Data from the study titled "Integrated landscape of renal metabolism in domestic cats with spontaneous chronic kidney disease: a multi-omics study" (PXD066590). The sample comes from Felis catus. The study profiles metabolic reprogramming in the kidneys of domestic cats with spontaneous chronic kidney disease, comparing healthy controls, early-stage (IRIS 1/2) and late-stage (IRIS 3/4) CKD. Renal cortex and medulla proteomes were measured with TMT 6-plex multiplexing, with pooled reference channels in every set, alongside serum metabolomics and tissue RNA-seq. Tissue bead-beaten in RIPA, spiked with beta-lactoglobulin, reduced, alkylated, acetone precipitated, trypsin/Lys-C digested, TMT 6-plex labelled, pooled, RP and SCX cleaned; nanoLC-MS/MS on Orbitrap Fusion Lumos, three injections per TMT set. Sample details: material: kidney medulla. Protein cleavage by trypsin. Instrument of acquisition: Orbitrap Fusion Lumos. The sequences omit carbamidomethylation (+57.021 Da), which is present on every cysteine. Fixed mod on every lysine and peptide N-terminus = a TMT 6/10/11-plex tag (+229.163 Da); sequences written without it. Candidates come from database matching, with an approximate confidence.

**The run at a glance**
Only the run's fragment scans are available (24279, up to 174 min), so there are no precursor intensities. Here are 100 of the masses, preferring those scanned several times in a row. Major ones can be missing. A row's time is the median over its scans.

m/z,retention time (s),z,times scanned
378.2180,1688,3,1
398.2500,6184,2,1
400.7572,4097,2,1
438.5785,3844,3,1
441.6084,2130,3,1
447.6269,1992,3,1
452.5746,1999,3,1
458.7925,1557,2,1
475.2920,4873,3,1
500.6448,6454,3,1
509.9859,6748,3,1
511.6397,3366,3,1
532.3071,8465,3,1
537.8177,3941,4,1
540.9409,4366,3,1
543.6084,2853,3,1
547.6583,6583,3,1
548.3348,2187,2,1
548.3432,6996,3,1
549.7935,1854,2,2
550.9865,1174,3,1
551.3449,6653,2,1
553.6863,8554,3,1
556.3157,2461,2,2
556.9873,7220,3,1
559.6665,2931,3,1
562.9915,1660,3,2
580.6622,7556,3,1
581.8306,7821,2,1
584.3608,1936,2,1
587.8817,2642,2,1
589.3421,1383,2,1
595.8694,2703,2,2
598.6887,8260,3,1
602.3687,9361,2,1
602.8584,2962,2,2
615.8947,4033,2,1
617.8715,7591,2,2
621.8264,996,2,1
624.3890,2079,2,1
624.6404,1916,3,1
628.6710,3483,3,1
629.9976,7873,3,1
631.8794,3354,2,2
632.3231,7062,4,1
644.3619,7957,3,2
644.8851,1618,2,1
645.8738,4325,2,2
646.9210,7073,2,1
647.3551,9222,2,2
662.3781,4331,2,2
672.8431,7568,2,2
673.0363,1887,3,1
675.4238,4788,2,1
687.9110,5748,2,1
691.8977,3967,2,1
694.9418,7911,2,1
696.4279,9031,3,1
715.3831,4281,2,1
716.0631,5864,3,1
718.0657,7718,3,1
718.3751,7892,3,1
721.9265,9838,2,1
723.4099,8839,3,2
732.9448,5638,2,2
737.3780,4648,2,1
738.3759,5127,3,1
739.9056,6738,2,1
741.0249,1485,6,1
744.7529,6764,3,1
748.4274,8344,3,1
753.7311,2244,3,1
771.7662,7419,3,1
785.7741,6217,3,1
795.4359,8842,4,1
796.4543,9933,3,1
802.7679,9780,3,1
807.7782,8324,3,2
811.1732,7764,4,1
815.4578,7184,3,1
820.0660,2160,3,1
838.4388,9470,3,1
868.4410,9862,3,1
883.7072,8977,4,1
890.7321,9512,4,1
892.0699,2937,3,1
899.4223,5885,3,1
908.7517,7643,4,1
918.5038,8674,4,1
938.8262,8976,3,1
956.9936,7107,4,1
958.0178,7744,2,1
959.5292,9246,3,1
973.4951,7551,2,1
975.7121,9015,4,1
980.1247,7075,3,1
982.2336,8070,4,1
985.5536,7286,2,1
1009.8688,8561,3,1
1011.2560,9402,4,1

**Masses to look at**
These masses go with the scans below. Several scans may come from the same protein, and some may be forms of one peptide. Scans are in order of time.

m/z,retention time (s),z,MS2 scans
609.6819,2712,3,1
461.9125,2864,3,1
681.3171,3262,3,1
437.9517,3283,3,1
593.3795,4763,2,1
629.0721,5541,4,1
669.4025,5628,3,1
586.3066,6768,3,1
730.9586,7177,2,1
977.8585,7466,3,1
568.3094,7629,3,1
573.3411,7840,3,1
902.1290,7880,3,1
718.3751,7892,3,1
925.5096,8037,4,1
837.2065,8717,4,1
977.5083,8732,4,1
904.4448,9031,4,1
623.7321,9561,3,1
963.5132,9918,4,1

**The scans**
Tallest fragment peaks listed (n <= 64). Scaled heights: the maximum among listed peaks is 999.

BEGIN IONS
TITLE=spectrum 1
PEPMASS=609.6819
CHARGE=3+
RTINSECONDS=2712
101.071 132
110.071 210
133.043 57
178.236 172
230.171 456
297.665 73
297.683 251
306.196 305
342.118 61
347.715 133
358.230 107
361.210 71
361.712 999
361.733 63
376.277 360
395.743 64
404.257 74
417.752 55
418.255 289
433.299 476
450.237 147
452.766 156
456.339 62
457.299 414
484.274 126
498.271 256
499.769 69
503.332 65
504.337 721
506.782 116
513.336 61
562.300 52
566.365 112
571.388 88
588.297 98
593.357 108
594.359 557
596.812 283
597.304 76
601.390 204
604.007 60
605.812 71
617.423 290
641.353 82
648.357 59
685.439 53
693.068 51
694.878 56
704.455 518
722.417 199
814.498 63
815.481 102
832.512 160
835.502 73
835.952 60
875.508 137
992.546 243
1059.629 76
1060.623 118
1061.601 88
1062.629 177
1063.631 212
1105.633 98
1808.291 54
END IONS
Interpreted peaks: [(361.712, "b5(2+)"), (504.337, "y3"), (594.359, "b4"), (704.455, "y5"), (433.299, "y2"), (230.171, "cleaved tag"), (457.299, "b3"), (376.277, "y1"), (617.423, "y4"), (418.255, "b6(2+)"), (596.812, "b9-18(2+)"), (498.271, "b7(2+)"), (297.683, "b4(2+)"), (992.546, "y7"), (110.071, "Imm-H"), (722.417, "b5"), (832.512, "y6"), (101.071, "Imm-Q"), (566.365, "a4"), (358.230, "b2"), (815.481, "y6-17"), (1105.633, "y8"), (597.304, "b9-17(2+)"), (835.502, "b6"), (605.812, "b9(2+)"), (814.498, "y6-18"), (604.007, "parent-17(3+)"), (133.043, "Imm-C(cam)"), (562.300, "b8(2+)")]
Putative peptide: GAVHQLCQSLAGK
Est. probability: 99%

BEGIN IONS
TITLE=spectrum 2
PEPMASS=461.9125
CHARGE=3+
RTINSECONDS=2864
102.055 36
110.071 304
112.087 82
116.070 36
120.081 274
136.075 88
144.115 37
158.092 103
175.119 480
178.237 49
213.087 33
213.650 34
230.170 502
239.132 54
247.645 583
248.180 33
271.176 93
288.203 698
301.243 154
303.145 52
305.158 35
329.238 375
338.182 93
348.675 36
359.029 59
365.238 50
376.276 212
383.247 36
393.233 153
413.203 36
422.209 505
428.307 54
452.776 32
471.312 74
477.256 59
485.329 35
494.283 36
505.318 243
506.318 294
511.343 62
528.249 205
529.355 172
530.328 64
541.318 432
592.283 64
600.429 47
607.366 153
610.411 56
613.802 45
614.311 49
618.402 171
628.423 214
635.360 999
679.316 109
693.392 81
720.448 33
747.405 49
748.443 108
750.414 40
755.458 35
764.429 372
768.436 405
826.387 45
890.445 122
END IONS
Interpreted peaks: [(247.645, "y3(2+)"), (422.209, "y6(2+)"), (230.170, "cleaved tag"), (175.119, "y1"), (541.318, "b3"), (329.238, "b1"), (120.081, "Imm-F"), (528.249, "y8(2+)"), (301.243, "a1"), (890.445, "b6"), (679.316, "y5-17"), (158.092, "y1-17"), (136.075, "Imm-Y"), (112.087, "Imm-R-17"), (592.283, "y4-17"), (477.256, "y3-17"), (239.132, "y3-17(2+)"), (826.387, "y6-17"), (348.675, "y5(2+)"), (494.283, "y3"), (413.203, "y6-18(2+)"), (305.158, "y4(2+)")]
Putative peptide: VPDFSDYRR
Est. probability: 99%
Probable second peptide in the scan: VVTVHLEK [z=3] - y1 376.276, b2 428.307, y2 505.318, b3 529.355, y3 618.402, b4 628.423, y4 755.458

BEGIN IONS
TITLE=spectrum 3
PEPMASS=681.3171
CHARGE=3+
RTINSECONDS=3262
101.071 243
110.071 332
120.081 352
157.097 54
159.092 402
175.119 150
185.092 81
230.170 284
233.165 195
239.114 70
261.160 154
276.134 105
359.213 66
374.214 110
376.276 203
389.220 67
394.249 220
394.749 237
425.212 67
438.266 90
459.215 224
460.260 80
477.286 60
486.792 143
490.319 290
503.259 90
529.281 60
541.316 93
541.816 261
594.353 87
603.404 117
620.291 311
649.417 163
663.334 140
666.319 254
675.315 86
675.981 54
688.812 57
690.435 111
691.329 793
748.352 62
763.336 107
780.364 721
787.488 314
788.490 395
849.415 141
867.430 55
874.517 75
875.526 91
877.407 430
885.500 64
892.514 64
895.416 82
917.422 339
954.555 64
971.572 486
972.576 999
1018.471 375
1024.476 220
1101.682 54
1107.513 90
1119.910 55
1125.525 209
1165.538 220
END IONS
Interpreted peaks: [(691.329, "b4"), (780.364, "y6"), (877.407, "b5"), (159.092, "Imm-W"), (1018.471, "y8"), (120.081, "Imm-F"), (917.422, "y7"), (110.071, "Imm-H"), (620.291, "b3"), (230.170, "cleaved tag"), (666.319, "y5"), (101.071, "Imm-Q"), (459.215, "y7(2+)"), (1024.476, "b6"), (1165.538, "y9"), (1125.525, "b7"), (175.119, "y1"), (849.415, "a5"), (663.334, "a4"), (374.214, "y3"), (763.336, "y6-17"), (1107.513, "b7-18"), (503.259, "y4"), (675.315, "parent-18(3+)"), (460.260, "b2"), (239.114, "internal TH"), (359.213, "b1"), (688.812, "b9(2+)")]
Putative peptide: ETCAWFTHNYEQAR
Est. probability: 99%

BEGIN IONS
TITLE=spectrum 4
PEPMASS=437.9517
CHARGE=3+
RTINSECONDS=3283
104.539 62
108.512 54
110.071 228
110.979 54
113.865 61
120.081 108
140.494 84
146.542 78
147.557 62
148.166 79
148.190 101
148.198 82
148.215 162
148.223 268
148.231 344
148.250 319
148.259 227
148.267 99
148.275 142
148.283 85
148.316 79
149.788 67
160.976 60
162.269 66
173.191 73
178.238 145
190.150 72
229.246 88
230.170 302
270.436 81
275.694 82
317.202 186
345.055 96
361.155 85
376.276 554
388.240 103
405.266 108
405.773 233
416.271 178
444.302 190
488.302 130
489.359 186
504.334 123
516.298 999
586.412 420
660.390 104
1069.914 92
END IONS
Interpreted peaks: [(516.298, "b3"), (376.276, "y1"), (586.412, "y3"), (230.170, "cleaved tag"), (489.359, "y2"), (317.202, "b1"), (488.302, "a3"), (388.240, "b2")]
Putative peptide: SAQPLPLK
Est. probability: 98%

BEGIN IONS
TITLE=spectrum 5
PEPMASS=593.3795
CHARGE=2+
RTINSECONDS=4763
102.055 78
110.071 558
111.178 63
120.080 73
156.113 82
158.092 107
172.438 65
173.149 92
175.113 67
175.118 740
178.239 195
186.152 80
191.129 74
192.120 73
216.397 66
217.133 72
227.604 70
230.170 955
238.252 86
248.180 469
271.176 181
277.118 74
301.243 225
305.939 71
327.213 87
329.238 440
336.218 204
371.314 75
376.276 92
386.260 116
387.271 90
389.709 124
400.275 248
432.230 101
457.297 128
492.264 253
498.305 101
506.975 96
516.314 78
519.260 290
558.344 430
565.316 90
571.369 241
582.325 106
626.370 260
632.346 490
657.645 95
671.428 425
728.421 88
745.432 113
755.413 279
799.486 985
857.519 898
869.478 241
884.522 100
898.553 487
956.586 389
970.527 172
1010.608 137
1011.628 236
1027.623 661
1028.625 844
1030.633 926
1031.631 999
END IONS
Interpreted peaks: [(799.486, "b6"), (230.170, "cleaved tag"), (857.519, "y8"), (175.118, "y1"), (898.553, "b7"), (329.238, "b1"), (558.344, "b4"), (671.428, "b5"), (301.243, "a1"), (271.176, "y2-17"), (457.297, "b3"), (386.260, "b2"), (158.092, "y1-17"), (498.305, "y4-17"), (387.271, "y3")]
Putative peptide: VGATLQVLR
Est. probability: 99%

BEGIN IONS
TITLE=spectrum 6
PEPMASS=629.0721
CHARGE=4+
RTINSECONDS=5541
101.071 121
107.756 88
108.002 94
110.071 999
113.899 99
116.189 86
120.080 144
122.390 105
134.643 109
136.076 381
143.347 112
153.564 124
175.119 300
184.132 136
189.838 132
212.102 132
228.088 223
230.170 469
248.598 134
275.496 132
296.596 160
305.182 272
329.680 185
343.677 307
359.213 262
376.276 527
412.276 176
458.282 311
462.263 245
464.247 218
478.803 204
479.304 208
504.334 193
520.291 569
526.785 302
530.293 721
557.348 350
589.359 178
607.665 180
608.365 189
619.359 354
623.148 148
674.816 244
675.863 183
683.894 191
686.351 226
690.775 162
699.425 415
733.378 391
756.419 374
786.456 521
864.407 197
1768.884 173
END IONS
Interpreted peaks: [(110.071, "Imm-H"), (520.291, "y4"), (786.456, "b6"), (230.170, "cleaved tag"), (699.425, "b5"), (733.378, "b12(2+)"), (136.076, "Imm-Y"), (756.419, "y6"), (619.359, "y5"), (557.348, "b3"), (458.282, "b2"), (526.785, "b8(2+)"), (175.119, "y1"), (359.213, "b1"), (462.263, "b7(2+)"), (674.816, "y11(2+)"), (864.407, "y14(2+)"), (675.863, "b11(2+)"), (101.071, "Imm-Q")]
Putative peptide: EVVAASHELGQDYEHVTMLR
Est. probability: 99%

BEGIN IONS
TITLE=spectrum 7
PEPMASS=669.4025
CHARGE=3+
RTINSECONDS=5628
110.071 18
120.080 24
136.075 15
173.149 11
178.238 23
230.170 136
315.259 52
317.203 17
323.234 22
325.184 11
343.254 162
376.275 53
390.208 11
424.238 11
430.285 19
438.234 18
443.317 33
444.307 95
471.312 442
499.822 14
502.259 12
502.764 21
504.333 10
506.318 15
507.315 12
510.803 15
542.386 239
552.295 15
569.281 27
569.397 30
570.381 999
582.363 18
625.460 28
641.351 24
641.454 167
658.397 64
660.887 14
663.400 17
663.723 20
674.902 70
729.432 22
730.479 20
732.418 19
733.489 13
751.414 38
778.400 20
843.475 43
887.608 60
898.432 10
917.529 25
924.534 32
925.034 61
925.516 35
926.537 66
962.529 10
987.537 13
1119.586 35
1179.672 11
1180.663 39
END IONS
Interpreted peaks: [(230.170, "cleaved tag"), (444.307, "y4(2+)"), (674.902, "y8(2+)"), (658.397, "b4"), (887.608, "y4"), (376.275, "y1"), (843.475, "b6"), (1119.586, "b8"), (120.080, "Imm-F"), (729.432, "b5"), (663.723, "parent-17(3+)"), (430.285, "b2"), (732.418, "y9(2+)"), (582.363, "y6(2+)"), (663.400, "parent-18(3+)"), (317.203, "b1"), (499.822, "y5-18(2+)")]
Putative peptide: SLLDANFEPGKK
Est. probability: 99%

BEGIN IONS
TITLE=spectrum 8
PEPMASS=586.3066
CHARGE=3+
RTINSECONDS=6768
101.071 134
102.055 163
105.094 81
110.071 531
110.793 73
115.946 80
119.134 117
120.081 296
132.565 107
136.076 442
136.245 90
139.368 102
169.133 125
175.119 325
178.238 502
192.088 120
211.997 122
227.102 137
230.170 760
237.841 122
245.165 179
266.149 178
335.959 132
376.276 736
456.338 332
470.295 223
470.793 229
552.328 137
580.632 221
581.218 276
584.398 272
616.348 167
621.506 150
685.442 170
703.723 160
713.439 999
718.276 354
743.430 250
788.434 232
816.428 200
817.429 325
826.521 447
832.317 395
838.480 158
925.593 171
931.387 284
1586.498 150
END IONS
Interpreted peaks: [(713.439, "b4"), (230.170, "cleaved tag"), (110.071, "Imm-H"), (826.521, "b5"), (832.317, "y6"), (718.276, "y5"), (456.338, "b2"), (175.119, "y1"), (931.387, "y7"), (581.218, "y4"), (584.398, "b3"), (580.632, "parent-17(3+)"), (925.593, "b6"), (685.442, "a4"), (102.055, "Imm-E"), (101.071, "Imm-Q")]
Putative peptide: LLQEIVNHCMDR
Est. probability: 99%

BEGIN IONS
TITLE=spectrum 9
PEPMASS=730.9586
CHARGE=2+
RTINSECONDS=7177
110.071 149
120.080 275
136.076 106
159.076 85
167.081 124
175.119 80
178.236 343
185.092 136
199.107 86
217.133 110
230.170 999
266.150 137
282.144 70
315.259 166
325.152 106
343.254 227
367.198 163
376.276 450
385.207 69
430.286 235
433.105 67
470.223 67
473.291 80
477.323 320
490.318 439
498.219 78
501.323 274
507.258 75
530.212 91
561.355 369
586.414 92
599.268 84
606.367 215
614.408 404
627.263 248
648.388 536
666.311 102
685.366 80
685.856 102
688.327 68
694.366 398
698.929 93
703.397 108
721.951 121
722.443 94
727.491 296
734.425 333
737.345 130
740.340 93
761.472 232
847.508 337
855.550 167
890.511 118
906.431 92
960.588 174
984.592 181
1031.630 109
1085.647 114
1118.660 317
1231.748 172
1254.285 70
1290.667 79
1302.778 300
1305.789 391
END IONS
Interpreted peaks: [(230.170, "cleaved tag"), (376.276, "y1"), (614.408, "b4"), (847.508, "y5"), (734.425, "y4"), (477.323, "y2"), (1118.660, "y8"), (727.491, "b5"), (501.323, "b3"), (430.286, "b2"), (343.254, "b1"), (606.367, "y3"), (984.592, "b7"), (960.588, "y6"), (855.550, "b6"), (315.259, "a1"), (721.951, "parent-18(2+)"), (1085.647, "b8"), (1031.630, "y7"), (722.443, "parent-17(2+)"), (586.414, "a4")]
Putative peptide: LSALLQETK
Est. probability: 99%

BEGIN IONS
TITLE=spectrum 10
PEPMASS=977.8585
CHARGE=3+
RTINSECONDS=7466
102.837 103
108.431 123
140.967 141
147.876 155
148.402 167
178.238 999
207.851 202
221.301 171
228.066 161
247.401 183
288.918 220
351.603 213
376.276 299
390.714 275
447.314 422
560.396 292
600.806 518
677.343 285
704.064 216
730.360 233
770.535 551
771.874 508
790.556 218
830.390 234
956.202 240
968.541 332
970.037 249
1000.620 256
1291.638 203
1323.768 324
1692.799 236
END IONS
Interpreted peaks: [(770.535, "y5"), (600.806, "b10(2+)"), (771.874, "b13-18(2+)"), (447.314, "y2"), (376.276, "y1"), (560.396, "y3"), (390.714, "b6-18(2+)"), (1000.620, "y7"), (730.360, "b12(2+)")]
Putative peptide: SGISHSVTSDMQTIEQETPIIAK via the M+1 peak
Est. probability: 90%

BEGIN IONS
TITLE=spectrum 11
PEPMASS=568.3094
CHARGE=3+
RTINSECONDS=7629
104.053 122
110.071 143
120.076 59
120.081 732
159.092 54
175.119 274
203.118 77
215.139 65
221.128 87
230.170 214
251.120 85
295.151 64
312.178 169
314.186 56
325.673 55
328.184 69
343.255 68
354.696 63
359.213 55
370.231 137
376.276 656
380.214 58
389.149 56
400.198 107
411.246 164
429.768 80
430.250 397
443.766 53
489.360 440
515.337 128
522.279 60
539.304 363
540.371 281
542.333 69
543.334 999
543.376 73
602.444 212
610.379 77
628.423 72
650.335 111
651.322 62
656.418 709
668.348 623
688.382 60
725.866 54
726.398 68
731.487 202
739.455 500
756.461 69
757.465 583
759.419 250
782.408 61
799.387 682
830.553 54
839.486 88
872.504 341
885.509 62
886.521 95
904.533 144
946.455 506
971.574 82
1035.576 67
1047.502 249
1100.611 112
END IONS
Interpreted peaks: [(543.334, "b3"), (120.081, "Imm-F"), (656.418, "b4"), (799.387, "y6"), (668.348, "y5"), (757.465, "b5"), (946.455, "y7"), (739.455, "b5-18"), (430.250, "b2"), (539.304, "y4"), (175.119, "y1"), (1047.502, "y8"), (230.170, "cleaved tag"), (312.178, "y2"), (411.246, "y3"), (904.533, "b6"), (110.071, "Imm-H"), (515.337, "a3"), (104.053, "Imm-M"), (650.335, "y5-18"), (400.198, "y6(2+)"), (886.521, "b6-18"), (628.423, "a4"), (1035.576, "b7"), (215.139, "internal LT"), (295.151, "y2-17"), (651.322, "y5-17"), (522.279, "y4-17"), (389.149, "internal MEQ"), (325.673, "y5-18(2+)"), (359.213, "b1")]
Putative peptide: EALLTFMEQVHR
Est. probability: 99%

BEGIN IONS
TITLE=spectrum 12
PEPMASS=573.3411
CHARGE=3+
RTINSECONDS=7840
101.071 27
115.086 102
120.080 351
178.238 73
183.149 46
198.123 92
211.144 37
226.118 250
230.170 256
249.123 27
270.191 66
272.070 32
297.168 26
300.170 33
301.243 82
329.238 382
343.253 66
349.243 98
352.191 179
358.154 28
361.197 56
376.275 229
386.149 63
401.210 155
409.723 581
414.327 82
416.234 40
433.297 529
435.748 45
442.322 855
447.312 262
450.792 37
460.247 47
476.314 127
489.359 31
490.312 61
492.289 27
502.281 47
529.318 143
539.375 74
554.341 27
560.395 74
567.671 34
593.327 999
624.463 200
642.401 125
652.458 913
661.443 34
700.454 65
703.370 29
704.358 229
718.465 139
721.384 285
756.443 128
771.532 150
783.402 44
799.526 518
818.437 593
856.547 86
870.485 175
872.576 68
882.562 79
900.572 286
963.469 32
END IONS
Interpreted peaks: [(593.327, "y3"), (652.458, "b4"), (442.322, "b2"), (818.437, "y5"), (409.723, "y5(2+)"), (433.297, "y2"), (799.526, "b5"), (329.238, "b1"), (120.080, "Imm-F"), (900.572, "b6"), (721.384, "y4"), (230.170, "cleaved tag"), (226.118, "internal PQ"), (376.275, "y1"), (704.358, "y4-17"), (624.463, "a4"), (401.210, "y5-17(2+)"), (771.532, "a5"), (198.123, "internal PQ-28"), (414.327, "a2"), (301.243, "a1"), (882.562, "b6-18"), (539.375, "b3"), (872.576, "a6"), (386.149, "internal PQC"), (361.197, "y4(2+)"), (460.247, "y6(2+)"), (183.149, "internal IP-28"), (211.144, "internal IP"), (703.370, "y4-18"), (249.123, "internal FT"), (101.071, "Imm-Q"), (297.168, "y3(2+)")]
Putative peptide: VIPLFTPQCGK
Est. probability: 99%

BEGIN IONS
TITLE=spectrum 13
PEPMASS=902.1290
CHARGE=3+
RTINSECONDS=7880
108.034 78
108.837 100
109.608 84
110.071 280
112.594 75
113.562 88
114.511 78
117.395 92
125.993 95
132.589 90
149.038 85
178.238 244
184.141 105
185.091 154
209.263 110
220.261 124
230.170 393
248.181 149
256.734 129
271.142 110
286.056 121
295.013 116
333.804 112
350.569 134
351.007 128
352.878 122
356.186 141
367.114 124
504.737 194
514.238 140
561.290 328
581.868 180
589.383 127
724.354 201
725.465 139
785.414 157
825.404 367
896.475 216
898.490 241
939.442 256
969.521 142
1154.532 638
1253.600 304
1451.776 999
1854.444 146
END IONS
Interpreted peaks: [(1451.776, "y13"), (1154.532, "b9"), (230.170, "cleaved tag"), (825.404, "b5"), (561.290, "b3"), (1253.600, "b10"), (110.071, "Imm-H"), (939.442, "b6"), (898.490, "y7"), (724.354, "b4"), (785.414, "y6"), (185.091, "internal PS"), (969.521, "y8")]
Putative peptide: MAEYTNSAGVPSLNAALMHTLQR
Est. probability: 90%

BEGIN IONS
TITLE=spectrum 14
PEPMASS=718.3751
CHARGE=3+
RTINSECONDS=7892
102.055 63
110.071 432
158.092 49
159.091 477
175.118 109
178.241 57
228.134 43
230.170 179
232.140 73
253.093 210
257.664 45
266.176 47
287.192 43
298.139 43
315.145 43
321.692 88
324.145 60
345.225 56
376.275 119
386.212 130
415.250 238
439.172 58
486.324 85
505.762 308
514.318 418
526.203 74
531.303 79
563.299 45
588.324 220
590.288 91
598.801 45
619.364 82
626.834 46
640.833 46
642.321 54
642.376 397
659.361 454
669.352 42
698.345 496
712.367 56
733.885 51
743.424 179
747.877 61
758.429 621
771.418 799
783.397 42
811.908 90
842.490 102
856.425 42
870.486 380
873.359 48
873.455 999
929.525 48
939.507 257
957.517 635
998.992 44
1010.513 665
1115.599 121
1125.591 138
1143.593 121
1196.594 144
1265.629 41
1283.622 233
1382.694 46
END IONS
Interpreted peaks: [(873.455, "y8"), (771.418, "b5"), (1010.513, "y9"), (957.517, "b7"), (758.429, "y7"), (698.345, "b10(2+)"), (159.091, "Imm-W"), (659.361, "y6"), (110.071, "Imm-H"), (514.318, "b3"), (642.376, "b4"), (870.486, "b6"), (505.762, "y9(2+)"), (939.507, "b7-18"), (415.250, "b2"), (1283.622, "y11"), (588.324, "y5"), (253.093, "internal HD"), (230.170, "cleaved tag"), (743.424, "a5"), (1196.594, "y10"), (1125.591, "b8-18"), (1115.599, "a8"), (1143.593, "b8"), (175.118, "y1"), (842.490, "a6"), (590.288, "y10-17(2+)"), (811.908, "b13(2+)"), (486.324, "a3"), (531.303, "y4"), (526.203, "internal SWHD"), (232.140, "y2"), (102.055, "Imm-E"), (747.877, "b11(2+)"), (324.145, "internal WH"), (439.172, "internal WHD"), (712.367, "parent-18(3+)"), (345.225, "y3"), (642.321, "y11(2+)"), (158.092, "y1-17"), (929.525, "a7"), (640.833, "b9(2+)"), (1382.694, "y12"), (598.801, "y10(2+)"), (228.134, "internal QV"), (287.192, "b1"), (315.145, "internal AGW"), (856.425, "y8-17"), (783.397, "b12(2+)")]
Putative peptide: GQVQEVSWHDVAGWLGR
Est. probability: 99%

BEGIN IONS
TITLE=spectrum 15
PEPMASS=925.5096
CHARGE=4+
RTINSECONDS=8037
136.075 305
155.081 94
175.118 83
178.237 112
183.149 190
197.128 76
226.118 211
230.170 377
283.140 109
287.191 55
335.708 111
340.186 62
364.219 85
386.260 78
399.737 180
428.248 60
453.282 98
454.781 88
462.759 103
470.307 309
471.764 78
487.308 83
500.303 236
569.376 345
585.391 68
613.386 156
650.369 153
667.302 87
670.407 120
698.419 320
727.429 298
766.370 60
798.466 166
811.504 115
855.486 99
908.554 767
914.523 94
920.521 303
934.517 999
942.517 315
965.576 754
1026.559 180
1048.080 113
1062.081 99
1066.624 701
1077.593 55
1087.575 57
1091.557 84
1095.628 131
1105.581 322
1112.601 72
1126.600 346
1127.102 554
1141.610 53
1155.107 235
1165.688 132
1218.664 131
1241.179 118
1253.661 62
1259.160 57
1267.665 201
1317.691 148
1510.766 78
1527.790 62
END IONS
Interpreted peaks: [(934.517, "b14(2+)"), (908.554, "y8"), (965.576, "y9"), (1066.624, "y10"), (1127.102, "b18(2+) isotope"), (230.170, "cleaved tag"), (1126.600, "b18(2+)"), (569.376, "y5"), (1105.581, "b10"), (698.419, "y6"), (942.517, "b9"), (470.307, "y4"), (136.075, "Imm-Y"), (727.429, "b6"), (500.303, "b3"), (1155.107, "b19(2+)"), (226.118, "internal PQ"), (1267.665, "b21(2+)"), (1026.559, "b16(2+)"), (798.466, "b7"), (613.386, "b4"), (650.369, "internal YEK"), (1165.688, "y11"), (1218.664, "b11"), (670.407, "b5"), (1241.179, "y21(2+)"), (811.504, "y7"), (283.140, "internal GPQ"), (855.486, "b8"), (1062.081, "b17(2+)"), (453.282, "y4-17"), (914.523, "a9"), (155.081, "internal GP"), (454.781, "y8(2+)"), (487.308, "internal EK"), (175.118, "y1"), (1510.766, "b13"), (386.260, "b2"), (197.128, "internal VP"), (585.391, "a4"), (340.186, "internal PIE"), (1087.575, "b10-18"), (1259.160, "b21-17(2+)"), (1077.593, "a10"), (287.191, "b1")]
Putative peptide: GVNIGGAGSYIYEKPSAEGPQVTGPIEVPVVR
Est. probability: 99%

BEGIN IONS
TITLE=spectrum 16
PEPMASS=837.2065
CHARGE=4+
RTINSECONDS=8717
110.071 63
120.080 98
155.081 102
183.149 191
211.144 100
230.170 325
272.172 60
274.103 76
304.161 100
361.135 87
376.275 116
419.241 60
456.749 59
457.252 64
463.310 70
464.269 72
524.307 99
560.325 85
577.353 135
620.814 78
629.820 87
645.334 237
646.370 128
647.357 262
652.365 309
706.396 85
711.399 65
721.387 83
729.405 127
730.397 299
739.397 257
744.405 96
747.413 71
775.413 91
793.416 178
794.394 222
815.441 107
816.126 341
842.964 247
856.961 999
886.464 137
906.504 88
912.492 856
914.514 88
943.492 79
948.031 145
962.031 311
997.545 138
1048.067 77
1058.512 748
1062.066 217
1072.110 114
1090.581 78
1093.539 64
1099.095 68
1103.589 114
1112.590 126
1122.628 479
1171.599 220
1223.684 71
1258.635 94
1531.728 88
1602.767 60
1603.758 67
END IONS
Interpreted peaks: [(856.961, "b14(2+)"), (912.492, "y8"), (1122.628, "y10"), (230.170, "cleaved tag"), (962.031, "b16(2+)"), (652.365, "b10(2+)"), (645.334, "y5"), (1062.066, "b18(2+)"), (183.149, "internal PL-28"), (997.545, "b17(2+)"), (577.353, "b3"), (1112.590, "b19(2+)"), (1103.589, "b19-18(2+)"), (815.441, "y7"), (155.081, "internal GP"), (211.144, "internal PL"), (120.080, "Imm-F"), (744.405, "b12(2+)"), (775.413, "b5-18"), (906.504, "b6"), (706.396, "b4"), (721.387, "y27(4+)"), (464.269, "b2"), (1223.684, "y11"), (457.252, "y8(2+) isotope"), (272.172, "y2"), (419.241, "y3"), (456.749, "y8(2+)")]
Putative peptide: AYLESLGPSRPSPQPLAETPIPGLPEFPR
Est. probability: 99%

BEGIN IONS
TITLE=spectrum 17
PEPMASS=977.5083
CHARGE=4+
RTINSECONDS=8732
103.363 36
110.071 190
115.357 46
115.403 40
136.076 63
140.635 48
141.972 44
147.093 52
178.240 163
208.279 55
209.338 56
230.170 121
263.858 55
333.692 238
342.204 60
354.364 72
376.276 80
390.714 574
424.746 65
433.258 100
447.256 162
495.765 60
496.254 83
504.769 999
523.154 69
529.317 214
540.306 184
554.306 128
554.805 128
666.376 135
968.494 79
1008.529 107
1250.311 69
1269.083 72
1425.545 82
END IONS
Interpreted peaks: nothing assigned
Putative peptide: not identified

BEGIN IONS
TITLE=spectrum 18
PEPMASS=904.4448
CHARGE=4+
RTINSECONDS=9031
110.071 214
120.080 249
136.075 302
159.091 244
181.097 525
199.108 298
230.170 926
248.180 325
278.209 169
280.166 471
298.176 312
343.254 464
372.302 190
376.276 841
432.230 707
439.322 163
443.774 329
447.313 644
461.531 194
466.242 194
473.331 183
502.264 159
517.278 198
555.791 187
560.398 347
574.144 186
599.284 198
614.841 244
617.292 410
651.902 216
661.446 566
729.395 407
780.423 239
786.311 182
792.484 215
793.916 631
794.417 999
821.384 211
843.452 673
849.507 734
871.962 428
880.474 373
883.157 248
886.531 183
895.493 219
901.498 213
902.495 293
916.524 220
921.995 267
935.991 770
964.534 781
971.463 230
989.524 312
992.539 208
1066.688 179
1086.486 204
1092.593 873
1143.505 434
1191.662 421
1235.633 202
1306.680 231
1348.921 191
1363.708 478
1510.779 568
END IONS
Interpreted peaks: [(794.417, "b11(2+) isotope"), (230.170, "cleaved tag"), (935.991, "b14(2+)"), (432.230, "b2"), (843.452, "b12(2+)"), (793.916, "b11(2+)"), (1143.505, "y9"), (871.962, "b13(2+)"), (729.395, "b10(2+)"), (443.774, "b4(2+)"), (136.075, "Imm-Y"), (614.841, "b8(2+)"), (971.463, "y7"), (992.539, "b15(2+)"), (1086.486, "y8"), (466.242, "y3")]
Putative peptide: SDPKPGGMTQEVGQLLQDMGDDVYQQYR via the M+1 peak
Est. probability: 70%
Other possibilities: SDPKPGGMTQEVGQLLQ[Deamidated]DMGDDVYQQYR (confidence 20%)
Deamidation and a 13C precursor both add about 1 Da.

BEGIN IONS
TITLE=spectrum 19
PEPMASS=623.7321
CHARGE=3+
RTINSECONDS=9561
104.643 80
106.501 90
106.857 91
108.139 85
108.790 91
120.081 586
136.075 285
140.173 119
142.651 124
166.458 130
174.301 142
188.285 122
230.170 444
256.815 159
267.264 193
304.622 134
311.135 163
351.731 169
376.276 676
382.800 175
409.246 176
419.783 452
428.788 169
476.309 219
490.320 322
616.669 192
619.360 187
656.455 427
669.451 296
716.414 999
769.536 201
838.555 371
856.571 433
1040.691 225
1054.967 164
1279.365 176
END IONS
Interpreted peaks: [(716.414, "y4"), (376.276, "y1"), (230.170, "cleaved tag"), (856.571, "b6"), (656.455, "b4"), (838.555, "b6-18"), (490.320, "y2"), (1040.691, "b8"), (769.536, "b5"), (619.360, "y3")]
Putative peptide: LLSLISIALPENK
Est. probability: 99%

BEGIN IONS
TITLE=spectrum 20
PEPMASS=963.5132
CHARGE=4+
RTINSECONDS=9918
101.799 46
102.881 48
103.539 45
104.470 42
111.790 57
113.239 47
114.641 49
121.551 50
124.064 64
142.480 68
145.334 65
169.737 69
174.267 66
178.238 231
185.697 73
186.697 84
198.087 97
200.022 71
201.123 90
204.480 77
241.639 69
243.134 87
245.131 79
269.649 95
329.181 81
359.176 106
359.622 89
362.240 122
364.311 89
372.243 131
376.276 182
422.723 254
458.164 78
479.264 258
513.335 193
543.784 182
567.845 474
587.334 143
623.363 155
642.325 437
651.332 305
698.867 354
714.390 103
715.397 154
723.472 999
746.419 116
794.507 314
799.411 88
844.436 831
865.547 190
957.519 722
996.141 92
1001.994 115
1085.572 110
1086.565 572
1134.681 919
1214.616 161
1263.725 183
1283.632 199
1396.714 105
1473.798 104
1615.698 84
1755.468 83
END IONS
Interpreted peaks: [(723.472, "y4"), (1134.681, "y9"), (844.436, "b6"), (957.519, "b7"), (1086.565, "b8"), (567.845, "y9(2+)"), (794.507, "y5"), (1283.632, "b10-18"), (513.335, "y2"), (865.547, "y6"), (1263.725, "y10"), (376.276, "y1"), (1214.616, "b9"), (623.363, "y10-18(2+)"), (715.397, "b5"), (587.334, "b4"), (372.243, "b2"), (362.240, "y4(2+)"), (746.419, "y12(2+)"), (359.176, "internal LNM"), (1396.714, "b11-18"), (201.123, "internal SI"), (243.134, "internal EI"), (329.181, "internal QSI"), (245.131, "internal ML")]
Putative peptide: AASQQEIEQSIETLNMLMLDLEPTAAAPLHK
Est. probability: 99%

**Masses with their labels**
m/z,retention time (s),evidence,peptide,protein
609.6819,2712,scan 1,GAVHQLCQSLAGK,QDPR
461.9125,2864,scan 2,VPDFSDYRR,UQCRFS1
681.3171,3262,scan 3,ETCAWFTHNYEQAR,GFUS
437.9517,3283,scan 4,SAQPLPLK,ACIN1
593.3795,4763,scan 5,VGATLQVLR,ARHGAP1
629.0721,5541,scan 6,EVVAASHELGQDYEHVTMLR,SPTBN2
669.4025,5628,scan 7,SLLDANFEPGKK,USP47
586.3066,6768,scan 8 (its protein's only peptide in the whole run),LLQEIVNHCMDR,SPTLC1 (rests on one peptide)
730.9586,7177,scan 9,LSALLQETK,USO1
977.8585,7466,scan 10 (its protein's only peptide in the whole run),SGISHSVTSDMQTIEQETPIIAK via the M+1 peak,ARFGAP3 (rests on one peptide)
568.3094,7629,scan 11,EALLTFMEQVHR,AEBP1
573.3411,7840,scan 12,VIPLFTPQCGK,ADH1C
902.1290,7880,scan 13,MAEYTNSAGVPSLNAALMHTLQR,GOSR1
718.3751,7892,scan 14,GQVQEVSWHDVAGWLGR,PFKL
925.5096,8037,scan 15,GVNIGGAGSYIYEKPSAEGPQVTGPIEVPVVR,CRIP2
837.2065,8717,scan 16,AYLESLGPSRPSPQPLAETPIPGLPEFPR,TNS1
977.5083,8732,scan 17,no label,-
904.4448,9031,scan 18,SDPKPGGMTQEVGQLLQDMGDDVYQQYR via the M+1 peak (uncertain),HUWE1
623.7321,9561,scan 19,LLSLISIALPENK,HUWE1
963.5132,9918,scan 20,AASQQEIEQSIETLNMLMLDLEPTAAAPLHK,TNS1

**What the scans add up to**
- Scans 16 and 20: 2 peptides of Tensin 1 (TNS1, A0ABI7Y9K7). These scans cover residues 823-882 of its 1901 residues.
- Scans 18 and 19: 2 peptides of HECT-type E3 ubiquitin transferase (HUWE1, A0ABI7WBH8). These scans cover residues 2010-2037 and 3501-3513 of its 4419 residues.